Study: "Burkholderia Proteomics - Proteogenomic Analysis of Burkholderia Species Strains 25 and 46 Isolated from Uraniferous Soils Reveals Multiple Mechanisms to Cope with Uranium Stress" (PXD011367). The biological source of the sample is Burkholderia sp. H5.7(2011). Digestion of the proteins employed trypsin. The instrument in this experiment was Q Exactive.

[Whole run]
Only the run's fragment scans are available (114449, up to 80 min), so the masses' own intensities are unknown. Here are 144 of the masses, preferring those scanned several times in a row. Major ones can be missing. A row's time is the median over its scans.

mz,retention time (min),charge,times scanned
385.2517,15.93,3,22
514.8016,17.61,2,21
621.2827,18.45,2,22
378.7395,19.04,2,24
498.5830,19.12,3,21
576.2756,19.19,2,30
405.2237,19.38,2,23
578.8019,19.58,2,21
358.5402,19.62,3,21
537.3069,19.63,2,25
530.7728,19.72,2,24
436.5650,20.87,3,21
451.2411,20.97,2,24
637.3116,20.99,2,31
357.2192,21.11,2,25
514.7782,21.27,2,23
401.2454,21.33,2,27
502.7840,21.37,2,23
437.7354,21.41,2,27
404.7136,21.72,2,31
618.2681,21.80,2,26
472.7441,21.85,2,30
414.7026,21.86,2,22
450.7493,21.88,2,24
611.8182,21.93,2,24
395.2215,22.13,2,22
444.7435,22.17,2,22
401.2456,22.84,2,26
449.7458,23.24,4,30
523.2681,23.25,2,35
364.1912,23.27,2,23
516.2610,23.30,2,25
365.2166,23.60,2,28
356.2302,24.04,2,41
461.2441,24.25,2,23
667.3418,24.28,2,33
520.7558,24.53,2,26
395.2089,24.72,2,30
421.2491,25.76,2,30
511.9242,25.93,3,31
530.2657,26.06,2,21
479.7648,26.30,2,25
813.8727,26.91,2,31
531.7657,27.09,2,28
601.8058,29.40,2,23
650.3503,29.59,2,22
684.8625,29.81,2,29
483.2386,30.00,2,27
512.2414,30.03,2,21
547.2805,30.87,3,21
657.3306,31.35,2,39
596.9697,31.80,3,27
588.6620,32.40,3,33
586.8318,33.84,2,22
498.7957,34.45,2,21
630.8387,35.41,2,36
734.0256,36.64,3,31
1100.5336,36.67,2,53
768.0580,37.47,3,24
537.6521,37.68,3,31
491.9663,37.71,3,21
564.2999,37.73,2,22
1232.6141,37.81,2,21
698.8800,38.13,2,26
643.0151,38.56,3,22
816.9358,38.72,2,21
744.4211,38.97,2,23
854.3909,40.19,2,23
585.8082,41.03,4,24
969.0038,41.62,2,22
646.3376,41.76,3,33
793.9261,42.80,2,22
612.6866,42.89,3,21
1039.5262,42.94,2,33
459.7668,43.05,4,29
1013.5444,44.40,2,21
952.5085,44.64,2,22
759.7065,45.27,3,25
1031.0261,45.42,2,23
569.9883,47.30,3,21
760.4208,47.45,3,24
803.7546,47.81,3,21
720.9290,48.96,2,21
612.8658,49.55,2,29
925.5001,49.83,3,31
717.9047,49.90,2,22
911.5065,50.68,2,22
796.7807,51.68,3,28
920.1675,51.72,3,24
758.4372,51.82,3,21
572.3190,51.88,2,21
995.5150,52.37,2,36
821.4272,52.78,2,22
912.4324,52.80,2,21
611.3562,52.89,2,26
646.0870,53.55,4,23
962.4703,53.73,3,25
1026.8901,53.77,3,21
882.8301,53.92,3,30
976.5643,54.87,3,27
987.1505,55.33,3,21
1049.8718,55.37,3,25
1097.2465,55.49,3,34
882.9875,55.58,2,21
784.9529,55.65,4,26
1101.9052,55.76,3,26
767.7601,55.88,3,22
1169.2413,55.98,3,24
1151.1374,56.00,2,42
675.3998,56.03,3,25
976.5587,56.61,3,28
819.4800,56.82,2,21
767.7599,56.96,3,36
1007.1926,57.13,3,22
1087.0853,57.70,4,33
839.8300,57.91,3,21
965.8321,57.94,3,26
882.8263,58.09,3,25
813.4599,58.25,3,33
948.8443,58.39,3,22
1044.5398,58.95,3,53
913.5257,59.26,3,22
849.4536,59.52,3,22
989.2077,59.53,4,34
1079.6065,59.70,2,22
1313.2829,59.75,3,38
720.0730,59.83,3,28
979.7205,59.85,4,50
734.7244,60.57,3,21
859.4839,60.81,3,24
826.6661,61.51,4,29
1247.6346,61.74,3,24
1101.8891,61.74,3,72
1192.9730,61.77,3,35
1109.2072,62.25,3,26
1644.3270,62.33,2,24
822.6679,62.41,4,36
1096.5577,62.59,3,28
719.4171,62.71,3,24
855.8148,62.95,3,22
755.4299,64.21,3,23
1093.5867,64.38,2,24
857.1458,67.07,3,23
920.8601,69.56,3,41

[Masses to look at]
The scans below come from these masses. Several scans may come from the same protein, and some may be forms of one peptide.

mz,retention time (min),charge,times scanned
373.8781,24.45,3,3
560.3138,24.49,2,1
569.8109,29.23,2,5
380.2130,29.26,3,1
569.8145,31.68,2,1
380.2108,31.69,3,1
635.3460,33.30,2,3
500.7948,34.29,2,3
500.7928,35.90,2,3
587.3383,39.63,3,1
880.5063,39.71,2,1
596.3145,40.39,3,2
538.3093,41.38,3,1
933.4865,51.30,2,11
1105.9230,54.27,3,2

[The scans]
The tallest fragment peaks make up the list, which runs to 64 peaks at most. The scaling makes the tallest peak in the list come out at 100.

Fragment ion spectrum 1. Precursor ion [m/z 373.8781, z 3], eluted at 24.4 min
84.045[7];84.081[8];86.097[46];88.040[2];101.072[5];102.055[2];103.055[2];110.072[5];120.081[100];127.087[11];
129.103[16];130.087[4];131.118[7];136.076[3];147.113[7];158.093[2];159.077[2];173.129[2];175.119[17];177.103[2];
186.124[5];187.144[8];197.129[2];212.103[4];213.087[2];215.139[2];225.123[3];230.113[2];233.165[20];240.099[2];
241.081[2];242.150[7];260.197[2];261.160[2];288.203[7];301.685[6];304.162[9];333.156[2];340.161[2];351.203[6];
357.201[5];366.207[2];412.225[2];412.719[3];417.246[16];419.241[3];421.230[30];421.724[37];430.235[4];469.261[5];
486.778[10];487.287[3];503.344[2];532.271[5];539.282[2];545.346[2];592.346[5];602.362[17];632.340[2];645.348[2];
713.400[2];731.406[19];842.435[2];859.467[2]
Call: FLQEGKIER
Assignment confidence: firm
From: Fis family transcriptional regulator (WT26_24075, A0A1B4PYZ7, Burkholderia cepacia)
Interpreted peaks:
175.119: y1
304.162: y2
417.246: y3
545.346: y4
602.362: y5
301.685: y5^2
731.406: y6
366.207: y6^2
859.467: y7
430.235: y7^2
486.778: y8^2
261.160: b2
158.093: y1-NH3
713.400: y6-H2O
357.201: y6-H2O^2
842.435: y7-NH3
421.230: y7-H2O^2
421.724: y7-NH3^2
233.165: a2
186.124: int. GK
242.150: int. LQ
84.045: E-H2O immonium
84.081: K-NH3 immonium
86.097: L/I immonium
101.072: Q immonium
102.055: E immonium
120.081: F immonium

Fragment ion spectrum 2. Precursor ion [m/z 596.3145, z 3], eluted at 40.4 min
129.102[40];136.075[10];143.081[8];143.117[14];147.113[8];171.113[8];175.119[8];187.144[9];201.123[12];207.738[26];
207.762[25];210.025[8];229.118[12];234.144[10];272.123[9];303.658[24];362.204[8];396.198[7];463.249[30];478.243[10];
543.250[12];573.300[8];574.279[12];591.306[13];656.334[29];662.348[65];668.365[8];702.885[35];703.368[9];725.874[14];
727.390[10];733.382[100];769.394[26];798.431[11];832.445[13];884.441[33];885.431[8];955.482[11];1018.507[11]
Call: no peptide assigned

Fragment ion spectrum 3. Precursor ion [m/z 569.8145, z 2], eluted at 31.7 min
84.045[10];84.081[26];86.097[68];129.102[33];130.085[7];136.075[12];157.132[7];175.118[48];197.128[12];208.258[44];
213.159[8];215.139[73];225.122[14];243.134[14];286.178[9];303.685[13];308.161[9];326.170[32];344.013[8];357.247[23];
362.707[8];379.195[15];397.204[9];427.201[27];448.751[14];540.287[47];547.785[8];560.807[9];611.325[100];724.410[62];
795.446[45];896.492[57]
Call: ELTALAVHER
Assignment confidence: firm
From: Fis family transcriptional regulator (WT26_24075, A0A1B4PYZ7, Burkholderia cepacia)
Interpreted peaks:
175.118: y1
540.287: y4
611.325: y5
724.410: y6
362.707: y6^2
795.446: y7
896.492: y8
448.751: y8^2
243.134: b2
225.122: b2-H2O
326.170: b3-H2O
397.204: b4-H2O
215.139: a2
560.807: precursor-H2O^2
286.178: int. LTA
84.045: E-H2O immonium
86.097: L/I immonium

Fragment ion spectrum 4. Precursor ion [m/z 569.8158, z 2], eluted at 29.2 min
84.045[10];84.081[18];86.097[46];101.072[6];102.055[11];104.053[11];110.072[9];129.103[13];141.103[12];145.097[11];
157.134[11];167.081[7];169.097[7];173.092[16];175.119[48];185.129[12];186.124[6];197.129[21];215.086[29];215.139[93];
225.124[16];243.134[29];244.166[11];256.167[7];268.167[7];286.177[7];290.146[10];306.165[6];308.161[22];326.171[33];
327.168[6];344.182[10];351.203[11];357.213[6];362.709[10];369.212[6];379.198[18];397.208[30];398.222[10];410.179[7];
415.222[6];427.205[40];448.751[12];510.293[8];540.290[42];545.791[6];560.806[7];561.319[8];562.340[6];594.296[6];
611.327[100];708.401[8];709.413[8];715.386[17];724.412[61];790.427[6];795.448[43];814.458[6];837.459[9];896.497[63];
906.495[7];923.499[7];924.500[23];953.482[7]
The same precursor as scan 3, but 2 min earlier. Shared peaks include that scan's y1, y4, y5, y6, y6^2, y7, y8 and y8^2.
Call: ELTALAVHER
Assignment confidence: firm
From: Fis family transcriptional regulator (WT26_24075, A0A1B4PYZ7, Burkholderia cepacia)
Interpreted peaks:
175.119: y1
540.290: y4
611.327: y5
306.165: y5^2
724.412: y6
362.709: y6^2
795.448: y7
896.497: y8
448.751: y8^2
243.134: b2
344.182: b3
415.222: b4
594.296: y5-NH3
225.124: b2-H2O
326.171: b3-H2O
397.208: b4-H2O
510.293: b5-H2O
102.055: a1
215.139: a2
560.806: precursor-H2O^2
145.097: int. TA-CO
157.134: int. AL-CO
173.092: int. TA
185.129: int. AL
256.167: int. ALA
268.167: int. LTA-H2O
286.177: int. LTA
357.213: int. TALA
84.045: E-H2O immonium
86.097: L/I immonium
110.072: H immonium

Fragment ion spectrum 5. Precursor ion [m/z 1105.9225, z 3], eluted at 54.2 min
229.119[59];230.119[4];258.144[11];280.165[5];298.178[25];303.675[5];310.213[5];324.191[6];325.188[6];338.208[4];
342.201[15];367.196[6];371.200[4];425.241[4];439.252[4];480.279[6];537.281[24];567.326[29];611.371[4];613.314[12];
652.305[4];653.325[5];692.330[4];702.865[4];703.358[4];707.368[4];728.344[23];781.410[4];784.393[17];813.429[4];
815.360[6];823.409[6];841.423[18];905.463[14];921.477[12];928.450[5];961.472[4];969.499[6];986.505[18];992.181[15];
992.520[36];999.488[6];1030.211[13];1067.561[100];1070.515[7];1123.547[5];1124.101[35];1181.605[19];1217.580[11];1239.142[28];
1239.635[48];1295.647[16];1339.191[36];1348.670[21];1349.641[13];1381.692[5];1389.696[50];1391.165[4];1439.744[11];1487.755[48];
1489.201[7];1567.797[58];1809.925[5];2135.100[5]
Call: EVLPVTSLDDLPVQGGKPGPVFAALYDAYQR
Assignment confidence: firm
From: Cytochrome C550 (VL15_17380, A0A0J5WNK2, Burkholderia cepacia)
Interpreted peaks:
537.281: y4
652.305: y5
815.360: y6
928.450: y7
999.488: y8
1070.515: y9
1217.580: y10
707.368: y12^2
1567.797: y14
784.393: y14^2
1809.925: y17
905.463: y17^2
969.499: y18^2
1067.561: y20^2
1124.101: y21^2
1181.605: y22^2
1239.142: y23^2
1295.647: y24^2
1339.191: y25^2
1389.696: y26^2
1487.755: y28^2
992.181: y28^3
229.119: b2
342.201: b3
439.252: b4
324.191: b3-H2O
1381.692: b27-NH3^2
280.165: int. PVT-H2O
298.178: int. PVT
310.213: int. VLP
325.188: int. PVQ
371.200: int. QGGK
425.241: int. DLPV
567.326: int. PVQGGK
613.314: int. PVTSLD
992.520: y28^3 isotope
1239.635: y23^2 isotope

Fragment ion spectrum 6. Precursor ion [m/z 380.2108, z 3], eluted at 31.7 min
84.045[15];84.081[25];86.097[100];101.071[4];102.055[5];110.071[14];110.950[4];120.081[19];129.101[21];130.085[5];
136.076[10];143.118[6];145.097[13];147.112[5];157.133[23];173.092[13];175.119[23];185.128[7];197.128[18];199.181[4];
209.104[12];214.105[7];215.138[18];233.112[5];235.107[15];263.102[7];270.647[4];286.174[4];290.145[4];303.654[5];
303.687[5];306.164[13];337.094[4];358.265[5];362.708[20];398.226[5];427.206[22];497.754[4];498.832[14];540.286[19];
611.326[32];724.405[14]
Same neutral mass as scan 3, in a different charge state and at about the same time. Shared peaks include that scan's y1, y4, y5, y6 and y6^2.
Call: ELTALAVHER
Assignment confidence: firm
From: Fis family transcriptional regulator (WT26_24075, A0A1B4PYZ7, Burkholderia cepacia)
Interpreted peaks:
175.119: y1
540.286: y4
270.647: y4^2
611.326: y5
306.164: y5^2
724.405: y6
362.708: y6^2
398.226: y7^2
102.055: a1
215.138: a2
145.097: int. TA-CO
157.133: int. AL-CO
173.092: int. TA
185.128: int. AL
286.174: int. LTA
84.045: E-H2O immonium
86.097: L/I immonium
110.071: H immonium

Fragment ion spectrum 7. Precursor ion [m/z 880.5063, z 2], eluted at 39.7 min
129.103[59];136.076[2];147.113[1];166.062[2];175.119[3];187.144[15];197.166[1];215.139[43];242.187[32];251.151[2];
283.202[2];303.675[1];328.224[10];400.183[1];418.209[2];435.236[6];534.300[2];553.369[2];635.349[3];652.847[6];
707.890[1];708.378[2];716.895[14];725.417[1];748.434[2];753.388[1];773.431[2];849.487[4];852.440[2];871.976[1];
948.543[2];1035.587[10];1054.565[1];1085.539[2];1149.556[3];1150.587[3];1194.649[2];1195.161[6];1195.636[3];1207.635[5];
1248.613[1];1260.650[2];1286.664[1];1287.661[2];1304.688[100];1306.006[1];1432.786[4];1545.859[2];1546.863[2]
Call: TLLKPGDSVTLTVPYR
Assignment confidence: firm
From: Uncharacterized protein (WJ68_12440, A0ABD4E3P7, Burkholderia ubonensis)
Interpreted peaks:
175.119: y1
435.236: y3
534.300: y4
635.349: y5
748.434: y6
849.487: y7
948.543: y8
1035.587: y9
1150.587: y10
1207.635: y11
1304.688: y12
652.847: y12^2
1432.786: y13
716.895: y13^2
1545.859: y14
773.431: y14^2
215.139: b2
328.224: b3
553.369: b5
725.417: b7
418.209: y3-NH3
1286.664: y12-H2O
1287.661: y12-NH3
707.890: y13-H2O^2
708.378: y13-NH3^2
187.144: a2
871.976: precursor-NH3^2
242.187: int. LK
136.076: Y immonium
1546.863: y14 isotope

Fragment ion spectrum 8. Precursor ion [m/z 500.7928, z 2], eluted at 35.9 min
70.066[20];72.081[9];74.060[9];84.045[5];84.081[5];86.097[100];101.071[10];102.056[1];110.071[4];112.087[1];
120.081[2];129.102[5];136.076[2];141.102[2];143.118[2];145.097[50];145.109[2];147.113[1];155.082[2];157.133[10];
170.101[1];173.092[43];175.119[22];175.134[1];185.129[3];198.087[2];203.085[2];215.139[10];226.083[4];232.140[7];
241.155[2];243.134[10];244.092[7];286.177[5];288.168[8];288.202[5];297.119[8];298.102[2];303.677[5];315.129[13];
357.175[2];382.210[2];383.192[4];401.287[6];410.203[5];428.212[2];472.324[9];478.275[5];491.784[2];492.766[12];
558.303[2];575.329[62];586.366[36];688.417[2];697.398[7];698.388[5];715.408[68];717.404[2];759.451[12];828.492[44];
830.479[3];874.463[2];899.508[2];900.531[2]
Call: TAIENALLR
Assignment confidence: firm
From: Fis family transcriptional regulator (WT26_24075, A0A1B4PYZ7, Burkholderia cepacia)
Interpreted peaks:
175.119: y1
288.202: y2
401.287: y3
472.324: y4
586.366: y5
715.408: y6
828.492: y7
173.092: b2
286.177: b3
697.398: y6-H2O
698.388: y6-NH3
155.082: b2-H2O
74.060: a1
145.097: a2
491.784: precursor-H2O^2
157.133: int. AI-CO
185.129: int. AI
215.139: int. IE-CO
226.083: int. EN-H2O
243.134: int. IE
244.092: int. EN
297.119: int. ENA-H2O
315.129: int. ENA
357.175: int. IEN
428.212: int. AIEN
84.045: E-H2O immonium
86.097: L/I immonium
102.056: E immonium
112.087: R-NH3 immonium

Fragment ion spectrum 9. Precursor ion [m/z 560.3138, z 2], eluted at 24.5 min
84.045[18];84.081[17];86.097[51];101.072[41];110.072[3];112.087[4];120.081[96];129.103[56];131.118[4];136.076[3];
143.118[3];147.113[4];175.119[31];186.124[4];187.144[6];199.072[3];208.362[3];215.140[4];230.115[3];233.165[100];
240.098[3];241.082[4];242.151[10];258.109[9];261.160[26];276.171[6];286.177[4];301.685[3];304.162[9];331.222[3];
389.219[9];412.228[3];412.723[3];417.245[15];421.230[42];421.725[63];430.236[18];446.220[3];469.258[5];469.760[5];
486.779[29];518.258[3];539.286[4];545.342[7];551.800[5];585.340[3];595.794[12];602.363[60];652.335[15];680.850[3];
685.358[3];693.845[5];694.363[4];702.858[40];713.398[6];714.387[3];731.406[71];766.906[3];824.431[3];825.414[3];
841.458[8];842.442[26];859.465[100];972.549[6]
The same neutral mass as scan 1, in a different charge state and at about the same time. Shared peaks include that scan's y3, y4, y5, y5^2, y6, y7, y7^2 and y8^2.
Call: FLQEGKIER
Assignment confidence: firm
From: Fis family transcriptional regulator (WT26_24075, A0A1B4PYZ7, Burkholderia cepacia)
Interpreted peaks:
175.119: y1
304.162: y2
417.245: y3
545.342: y4
602.363: y5
301.685: y5^2
731.406: y6
859.465: y7
430.236: y7^2
972.549: y8
486.779: y8^2
261.160: b2
389.219: b3
518.258: b4
585.340: y5-NH3
713.398: y6-H2O
841.458: y7-H2O
842.442: y7-NH3
421.230: y7-H2O^2
421.725: y7-NH3^2
233.165: a2
551.800: precursor-NH3^2
186.124: int. GK
230.115: int. QE-CO
240.098: int. QE-H2O
242.151: int. LQ
258.109: int. QE
84.045: E-H2O immonium
84.081: K-NH3 immonium
86.097: L/I immonium
101.072: Q immonium
112.087: R-NH3 immonium
120.081: F immonium

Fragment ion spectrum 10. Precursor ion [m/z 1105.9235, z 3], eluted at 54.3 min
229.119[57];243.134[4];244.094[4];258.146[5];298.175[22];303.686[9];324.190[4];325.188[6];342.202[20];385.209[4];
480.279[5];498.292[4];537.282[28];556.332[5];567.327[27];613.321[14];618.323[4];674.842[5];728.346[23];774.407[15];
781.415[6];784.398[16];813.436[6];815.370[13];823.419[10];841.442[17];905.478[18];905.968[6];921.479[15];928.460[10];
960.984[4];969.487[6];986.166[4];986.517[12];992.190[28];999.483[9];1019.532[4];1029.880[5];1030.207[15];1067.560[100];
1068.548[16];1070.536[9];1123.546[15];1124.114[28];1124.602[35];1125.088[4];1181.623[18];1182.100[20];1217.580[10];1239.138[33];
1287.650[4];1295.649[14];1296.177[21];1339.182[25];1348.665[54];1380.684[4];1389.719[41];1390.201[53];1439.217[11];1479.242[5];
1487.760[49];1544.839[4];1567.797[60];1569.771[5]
Same precursor as scan 5 and at about the same time. Shared peaks include scan 5's y21^2, y22^2, y23^2, y24^2, y25^2, y26^2, y28^2 and y28^3.
Call: EVLPVTSLDDLPVQGGKPGPVFAALYDAYQR
Assignment confidence: firm
From: Cytochrome C550 (VL15_17380, A0A0J5WNK2, Burkholderia cepacia)
Interpreted peaks:
537.282: y4
815.370: y6
928.460: y7
999.483: y8
1070.536: y9
1217.580: y10
1567.797: y14
784.398: y14^2
905.478: y17^2
969.487: y18^2
1067.560: y20^2
1124.114: y21^2
1181.623: y22^2
1239.138: y23^2
1295.649: y24^2
1339.182: y25^2
1389.719: y26^2
1439.217: y27^2
1487.760: y28^2
992.190: y28^3
1029.880: y29^3
229.119: b2
342.202: b3
960.984: y18-NH3^2
1380.684: y26-H2O^2
1479.242: y28-NH3^2
324.190: b3-H2O
298.175: int. PVT
325.188: int. PVQ
385.209: int. PVTS
498.292: int. PVTSL
567.327: int. PVQGGK
613.321: int. PVTSLD
1030.207: y29^3 isotope

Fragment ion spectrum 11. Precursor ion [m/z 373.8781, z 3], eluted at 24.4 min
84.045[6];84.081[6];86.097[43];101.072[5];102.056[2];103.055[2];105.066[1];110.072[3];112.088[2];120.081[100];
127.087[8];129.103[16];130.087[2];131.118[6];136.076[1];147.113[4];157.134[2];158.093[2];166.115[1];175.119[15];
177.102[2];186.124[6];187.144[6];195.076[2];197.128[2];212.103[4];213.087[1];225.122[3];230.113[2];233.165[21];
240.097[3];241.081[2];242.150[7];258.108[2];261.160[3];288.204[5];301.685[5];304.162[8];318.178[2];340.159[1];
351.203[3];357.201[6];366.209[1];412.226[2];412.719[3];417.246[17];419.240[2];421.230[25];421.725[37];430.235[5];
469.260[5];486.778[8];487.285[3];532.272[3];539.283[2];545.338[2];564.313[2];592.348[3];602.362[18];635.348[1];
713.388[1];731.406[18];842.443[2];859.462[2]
The same precursor as scan 1 and at about the same time. The peaks in common include that scan's y4, y5, y5^2, y6, y6^2, y7, y7^2 and y8^2.
Call: FLQEGKIER
Assignment confidence: firm
From: Fis family transcriptional regulator (WT26_24075, A0A1B4PYZ7, Burkholderia cepacia)
Interpreted peaks:
175.119: y1
304.162: y2
417.246: y3
545.338: y4
602.362: y5
301.685: y5^2
731.406: y6
366.209: y6^2
859.462: y7
430.235: y7^2
486.778: y8^2
261.160: b2
158.093: y1-NH3
713.388: y6-H2O
357.201: y6-H2O^2
842.443: y7-NH3
421.230: y7-H2O^2
421.725: y7-NH3^2
233.165: a2
186.124: int. GK
230.113: int. QE-CO
240.097: int. QE-H2O
242.150: int. LQ
258.108: int. QE
84.045: E-H2O immonium
84.081: K-NH3 immonium
86.097: L/I immonium
101.072: Q immonium
102.056: E immonium
112.088: R-NH3 immonium
120.081: F immonium

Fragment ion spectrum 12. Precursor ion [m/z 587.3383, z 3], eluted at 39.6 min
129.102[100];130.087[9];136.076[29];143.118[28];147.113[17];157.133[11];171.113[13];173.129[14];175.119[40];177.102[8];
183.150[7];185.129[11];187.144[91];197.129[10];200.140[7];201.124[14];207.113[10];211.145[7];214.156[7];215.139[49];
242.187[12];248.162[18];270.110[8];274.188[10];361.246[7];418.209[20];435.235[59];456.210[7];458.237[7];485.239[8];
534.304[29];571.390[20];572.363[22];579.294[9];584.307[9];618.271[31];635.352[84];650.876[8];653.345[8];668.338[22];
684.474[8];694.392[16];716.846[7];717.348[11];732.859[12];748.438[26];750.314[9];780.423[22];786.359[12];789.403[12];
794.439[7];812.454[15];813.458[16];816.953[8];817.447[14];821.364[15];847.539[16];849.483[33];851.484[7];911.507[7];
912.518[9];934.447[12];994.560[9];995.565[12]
The same neutral mass as scan 7, at another charge and at about the same time. The peaks in common include scan 7's b2, y1, y3, y4, y5, y6 and y7.
Call: TLLKPGDSVTLTVPYR
Assignment confidence: firm
From: Uncharacterized protein (WJ68_12440, A0ABD4E3P7, Burkholderia ubonensis)
Interpreted peaks:
175.119: y1
435.235: y3
534.304: y4
635.352: y5
748.438: y6
849.483: y7
215.139: b2
812.454: b8
418.209: y3-NH3
197.129: b2-H2O
794.439: b8-H2O
994.560: b10-H2O
187.144: a2
173.129: int. VT-CO
201.124: int. VT
242.187: int. LK
270.110: int. PGD
456.210: int. PGDSV
136.076: Y immonium

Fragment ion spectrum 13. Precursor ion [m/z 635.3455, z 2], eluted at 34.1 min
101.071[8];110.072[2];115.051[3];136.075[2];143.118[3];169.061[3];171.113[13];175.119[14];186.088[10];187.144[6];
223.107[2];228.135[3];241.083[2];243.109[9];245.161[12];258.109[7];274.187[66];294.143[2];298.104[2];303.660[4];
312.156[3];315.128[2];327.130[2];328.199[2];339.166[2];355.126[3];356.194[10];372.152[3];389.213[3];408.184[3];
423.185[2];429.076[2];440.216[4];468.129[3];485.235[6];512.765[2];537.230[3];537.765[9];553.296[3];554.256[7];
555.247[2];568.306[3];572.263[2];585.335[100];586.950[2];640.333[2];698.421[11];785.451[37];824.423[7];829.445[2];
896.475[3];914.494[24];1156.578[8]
Call: LGGQESIPVDVR
Assignment confidence: firm
From: Fis family transcriptional regulator (WT26_24075, A0A1B4PYZ7, Burkholderia cepacia)
Interpreted peaks:
175.119: y1
274.187: y2
389.213: y3
585.335: y5
698.421: y6
785.451: y7
914.494: y8
171.113: b2
228.135: b3
356.194: b4
485.235: b5
572.263: b6
568.306: y5-NH3
896.475: y8-H2O
339.166: b4-NH3
554.256: b6-H2O
555.247: b6-NH3
143.118: a2
328.199: a4
115.051: int. GG
186.088: int. GQ
243.109: int. GGQ
258.109: int. QE
312.156: int. PVD
315.128: int. GQE
372.152: int. GGQE
101.071: Q immonium

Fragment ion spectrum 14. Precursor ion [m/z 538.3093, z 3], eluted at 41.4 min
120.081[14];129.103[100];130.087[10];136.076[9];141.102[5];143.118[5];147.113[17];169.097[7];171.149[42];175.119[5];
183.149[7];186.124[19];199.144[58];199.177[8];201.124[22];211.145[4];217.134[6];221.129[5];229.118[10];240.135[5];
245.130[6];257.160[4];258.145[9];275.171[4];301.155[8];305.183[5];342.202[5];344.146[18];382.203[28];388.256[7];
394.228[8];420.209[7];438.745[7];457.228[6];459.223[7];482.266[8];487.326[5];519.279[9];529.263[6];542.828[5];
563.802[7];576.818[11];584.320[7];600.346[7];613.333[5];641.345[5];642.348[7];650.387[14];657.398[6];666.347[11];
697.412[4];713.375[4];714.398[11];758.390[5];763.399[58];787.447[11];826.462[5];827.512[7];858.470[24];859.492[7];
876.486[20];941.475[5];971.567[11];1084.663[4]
Call: GKDIDILAHYVLQK
Assignment confidence: firm
From: Fis family transcriptional regulator (WT26_24075, A0A1B4PYZ7, Burkholderia cepacia)
Interpreted peaks:
147.113: y1
275.171: y2
388.256: y3
487.326: y4
650.387: y5
787.447: y6
394.228: y6^2
971.567: y8
1084.663: y9
542.828: y9^2
600.346: y10^2
714.398: y12^2
186.124: b2
301.155: b3
529.263: b5
642.348: b6
826.462: b8
482.266: b9^2
563.802: b10^2
613.333: b11^2
129.103: y1-H2O
130.087: y1-NH3
257.160: y2-H2O
258.145: y2-NH3
169.097: b2-NH3
342.202: int. IDI
344.146: int. DID
457.228: int. DIDI
136.076: Y immonium

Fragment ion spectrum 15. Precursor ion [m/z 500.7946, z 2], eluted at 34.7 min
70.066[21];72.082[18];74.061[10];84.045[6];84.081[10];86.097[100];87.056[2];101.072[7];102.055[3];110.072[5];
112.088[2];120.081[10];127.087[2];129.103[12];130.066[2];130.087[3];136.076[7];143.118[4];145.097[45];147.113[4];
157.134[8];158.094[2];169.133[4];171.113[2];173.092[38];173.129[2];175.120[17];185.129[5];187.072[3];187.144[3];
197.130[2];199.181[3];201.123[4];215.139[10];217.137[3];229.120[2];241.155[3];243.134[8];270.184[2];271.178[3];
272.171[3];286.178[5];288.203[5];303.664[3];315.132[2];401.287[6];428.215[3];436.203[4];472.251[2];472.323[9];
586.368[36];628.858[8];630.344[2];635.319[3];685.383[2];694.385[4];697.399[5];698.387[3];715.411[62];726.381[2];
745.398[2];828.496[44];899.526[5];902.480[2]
The same precursor as scan 8. Recurring here: scan 8's b3, y1, y2, y3, y4, y5, y6 and y7.
Call: TAIENALLR
Assignment confidence: firm
From: Fis family transcriptional regulator (WT26_24075, A0A1B4PYZ7, Burkholderia cepacia)
Interpreted peaks:
175.120: y1
288.203: y2
401.287: y3
472.323: y4
586.368: y5
715.411: y6
828.496: y7
899.526: y8
173.092: b2
286.178: b3
158.094: y1-NH3
271.178: y2-NH3
697.399: y6-H2O
698.387: y6-NH3
74.061: a1
145.097: a2
157.134: int. AI-CO
185.129: int. AI
215.139: int. IE-CO
243.134: int. IE
315.132: int. ENA
428.215: int. AIEN
84.045: E-H2O immonium
86.097: L/I immonium
87.056: N immonium
102.055: E immonium
112.088: R-NH3 immonium

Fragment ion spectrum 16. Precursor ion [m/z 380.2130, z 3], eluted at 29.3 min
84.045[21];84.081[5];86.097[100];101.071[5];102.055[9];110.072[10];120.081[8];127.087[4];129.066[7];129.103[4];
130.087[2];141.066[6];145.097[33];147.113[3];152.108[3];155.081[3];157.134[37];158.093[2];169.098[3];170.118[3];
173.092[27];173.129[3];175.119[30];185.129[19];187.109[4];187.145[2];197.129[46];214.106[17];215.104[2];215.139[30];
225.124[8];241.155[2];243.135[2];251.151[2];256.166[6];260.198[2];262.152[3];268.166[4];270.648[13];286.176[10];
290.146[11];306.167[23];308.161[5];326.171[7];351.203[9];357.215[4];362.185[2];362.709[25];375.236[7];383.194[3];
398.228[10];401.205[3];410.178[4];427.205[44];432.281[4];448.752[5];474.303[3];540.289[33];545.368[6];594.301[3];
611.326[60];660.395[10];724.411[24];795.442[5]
Same neutral mass as scan 4, at another charge and at about the same time. Recurring here: scan 4's y1, y4, y5, y5^2, y6, y6^2, y7 and y8^2.
Call: ELTALAVHER
Assignment confidence: firm
From: Fis family transcriptional regulator (WT26_24075, A0A1B4PYZ7, Burkholderia cepacia)
Interpreted peaks:
175.119: y1
540.289: y4
270.648: y4^2
611.326: y5
306.167: y5^2
724.411: y6
362.709: y6^2
795.442: y7
398.228: y7^2
448.752: y8^2
243.135: b2
158.093: y1-NH3
594.301: y5-NH3
225.124: b2-H2O
326.171: b3-H2O
102.055: a1
215.139: a2
145.097: int. TA-CO
155.081: int. TA-H2O
157.134: int. AL-CO
173.092: int. TA
185.129: int. AL
256.166: int. ALA
268.166: int. LTA-H2O
286.176: int. LTA
357.215: int. TALA
84.045: E-H2O immonium
86.097: L/I immonium
110.072: H immonium

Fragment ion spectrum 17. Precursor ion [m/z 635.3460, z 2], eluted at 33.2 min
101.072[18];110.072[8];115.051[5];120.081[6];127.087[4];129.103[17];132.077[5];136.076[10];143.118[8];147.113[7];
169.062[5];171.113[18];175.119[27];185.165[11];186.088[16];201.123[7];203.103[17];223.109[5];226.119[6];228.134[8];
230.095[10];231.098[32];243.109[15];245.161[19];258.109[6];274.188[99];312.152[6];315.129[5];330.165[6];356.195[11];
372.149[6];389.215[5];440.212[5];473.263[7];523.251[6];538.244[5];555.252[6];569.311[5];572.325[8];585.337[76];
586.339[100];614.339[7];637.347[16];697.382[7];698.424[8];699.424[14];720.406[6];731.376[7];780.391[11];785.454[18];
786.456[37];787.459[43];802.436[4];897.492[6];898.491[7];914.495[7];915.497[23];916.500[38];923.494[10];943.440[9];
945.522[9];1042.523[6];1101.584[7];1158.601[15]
The same precursor as scan 13. Recurring here: scan 13's b4, y1, y2, y3, y5, y6, y7 and y8.
Call: LGGQESIPVDVR
Assignment confidence: firm
From: Fis family transcriptional regulator (WT26_24075, A0A1B4PYZ7, Burkholderia cepacia)
Interpreted peaks:
175.119: y1
274.188: y2
389.215: y3
585.337: y5
698.424: y6
785.454: y7
914.495: y8
171.113: b2
228.134: b3
356.195: b4
143.118: a2
243.109: int. GGQ
315.129: int. GQE
330.165: int. ESI
372.149: int. GGQE
101.072: Q immonium

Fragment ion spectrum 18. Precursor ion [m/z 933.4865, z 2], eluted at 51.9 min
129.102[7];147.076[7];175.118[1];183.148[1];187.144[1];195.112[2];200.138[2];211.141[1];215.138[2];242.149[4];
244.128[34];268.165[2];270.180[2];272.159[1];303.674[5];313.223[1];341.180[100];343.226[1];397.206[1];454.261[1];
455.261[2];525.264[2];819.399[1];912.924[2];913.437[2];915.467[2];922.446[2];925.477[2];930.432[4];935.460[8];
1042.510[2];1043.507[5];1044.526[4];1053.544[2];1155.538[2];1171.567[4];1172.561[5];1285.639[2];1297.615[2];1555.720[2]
Call: unknown

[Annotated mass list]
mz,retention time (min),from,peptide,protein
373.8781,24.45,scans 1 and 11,FLQEGKIER,Fis family transcriptional regulator (A0A1B4PYZ7)
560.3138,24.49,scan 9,FLQEGKIER,Fis family transcriptional regulator (A0A1B4PYZ7)
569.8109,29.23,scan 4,ELTALAVHER,Fis family transcriptional regulator (A0A1B4PYZ7)
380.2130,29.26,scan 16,ELTALAVHER,Fis family transcriptional regulator (A0A1B4PYZ7)
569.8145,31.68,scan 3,ELTALAVHER,Fis family transcriptional regulator (A0A1B4PYZ7)
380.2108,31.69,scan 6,ELTALAVHER,Fis family transcriptional regulator (A0A1B4PYZ7)
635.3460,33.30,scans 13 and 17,LGGQESIPVDVR,Fis family transcriptional regulator (A0A1B4PYZ7)
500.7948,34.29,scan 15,TAIENALLR,Fis family transcriptional regulator (A0A1B4PYZ7)
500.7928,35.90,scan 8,TAIENALLR,Fis family transcriptional regulator (A0A1B4PYZ7)
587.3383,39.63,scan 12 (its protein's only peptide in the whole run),TLLKPGDSVTLTVPYR,Uncharacterized protein (A0ABD4E3P7) (rests on one peptide)
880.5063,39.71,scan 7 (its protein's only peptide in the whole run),TLLKPGDSVTLTVPYR,Uncharacterized protein (A0ABD4E3P7) (rests on one peptide)
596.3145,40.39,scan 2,unknown,-
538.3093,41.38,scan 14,GKDIDILAHYVLQK,Fis family transcriptional regulator (A0A1B4PYZ7)
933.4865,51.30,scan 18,unknown,-
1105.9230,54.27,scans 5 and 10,EVLPVTSLDDLPVQGGKPGPVFAALYDAYQR,Cytochrome C550 (A0A0J5WNK2)

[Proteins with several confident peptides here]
- Scans 1, 3, 4, 6, 8, 9, 11, 13, 14, 15, 16 and 17: 5 peptides of Fis family transcriptional regulator (WT26_24075, A0A1B4PYZ7, Burkholderia cepacia). These scans cover residues 202-211, 282-302, 342-355 and 431-439 of its 495 residues.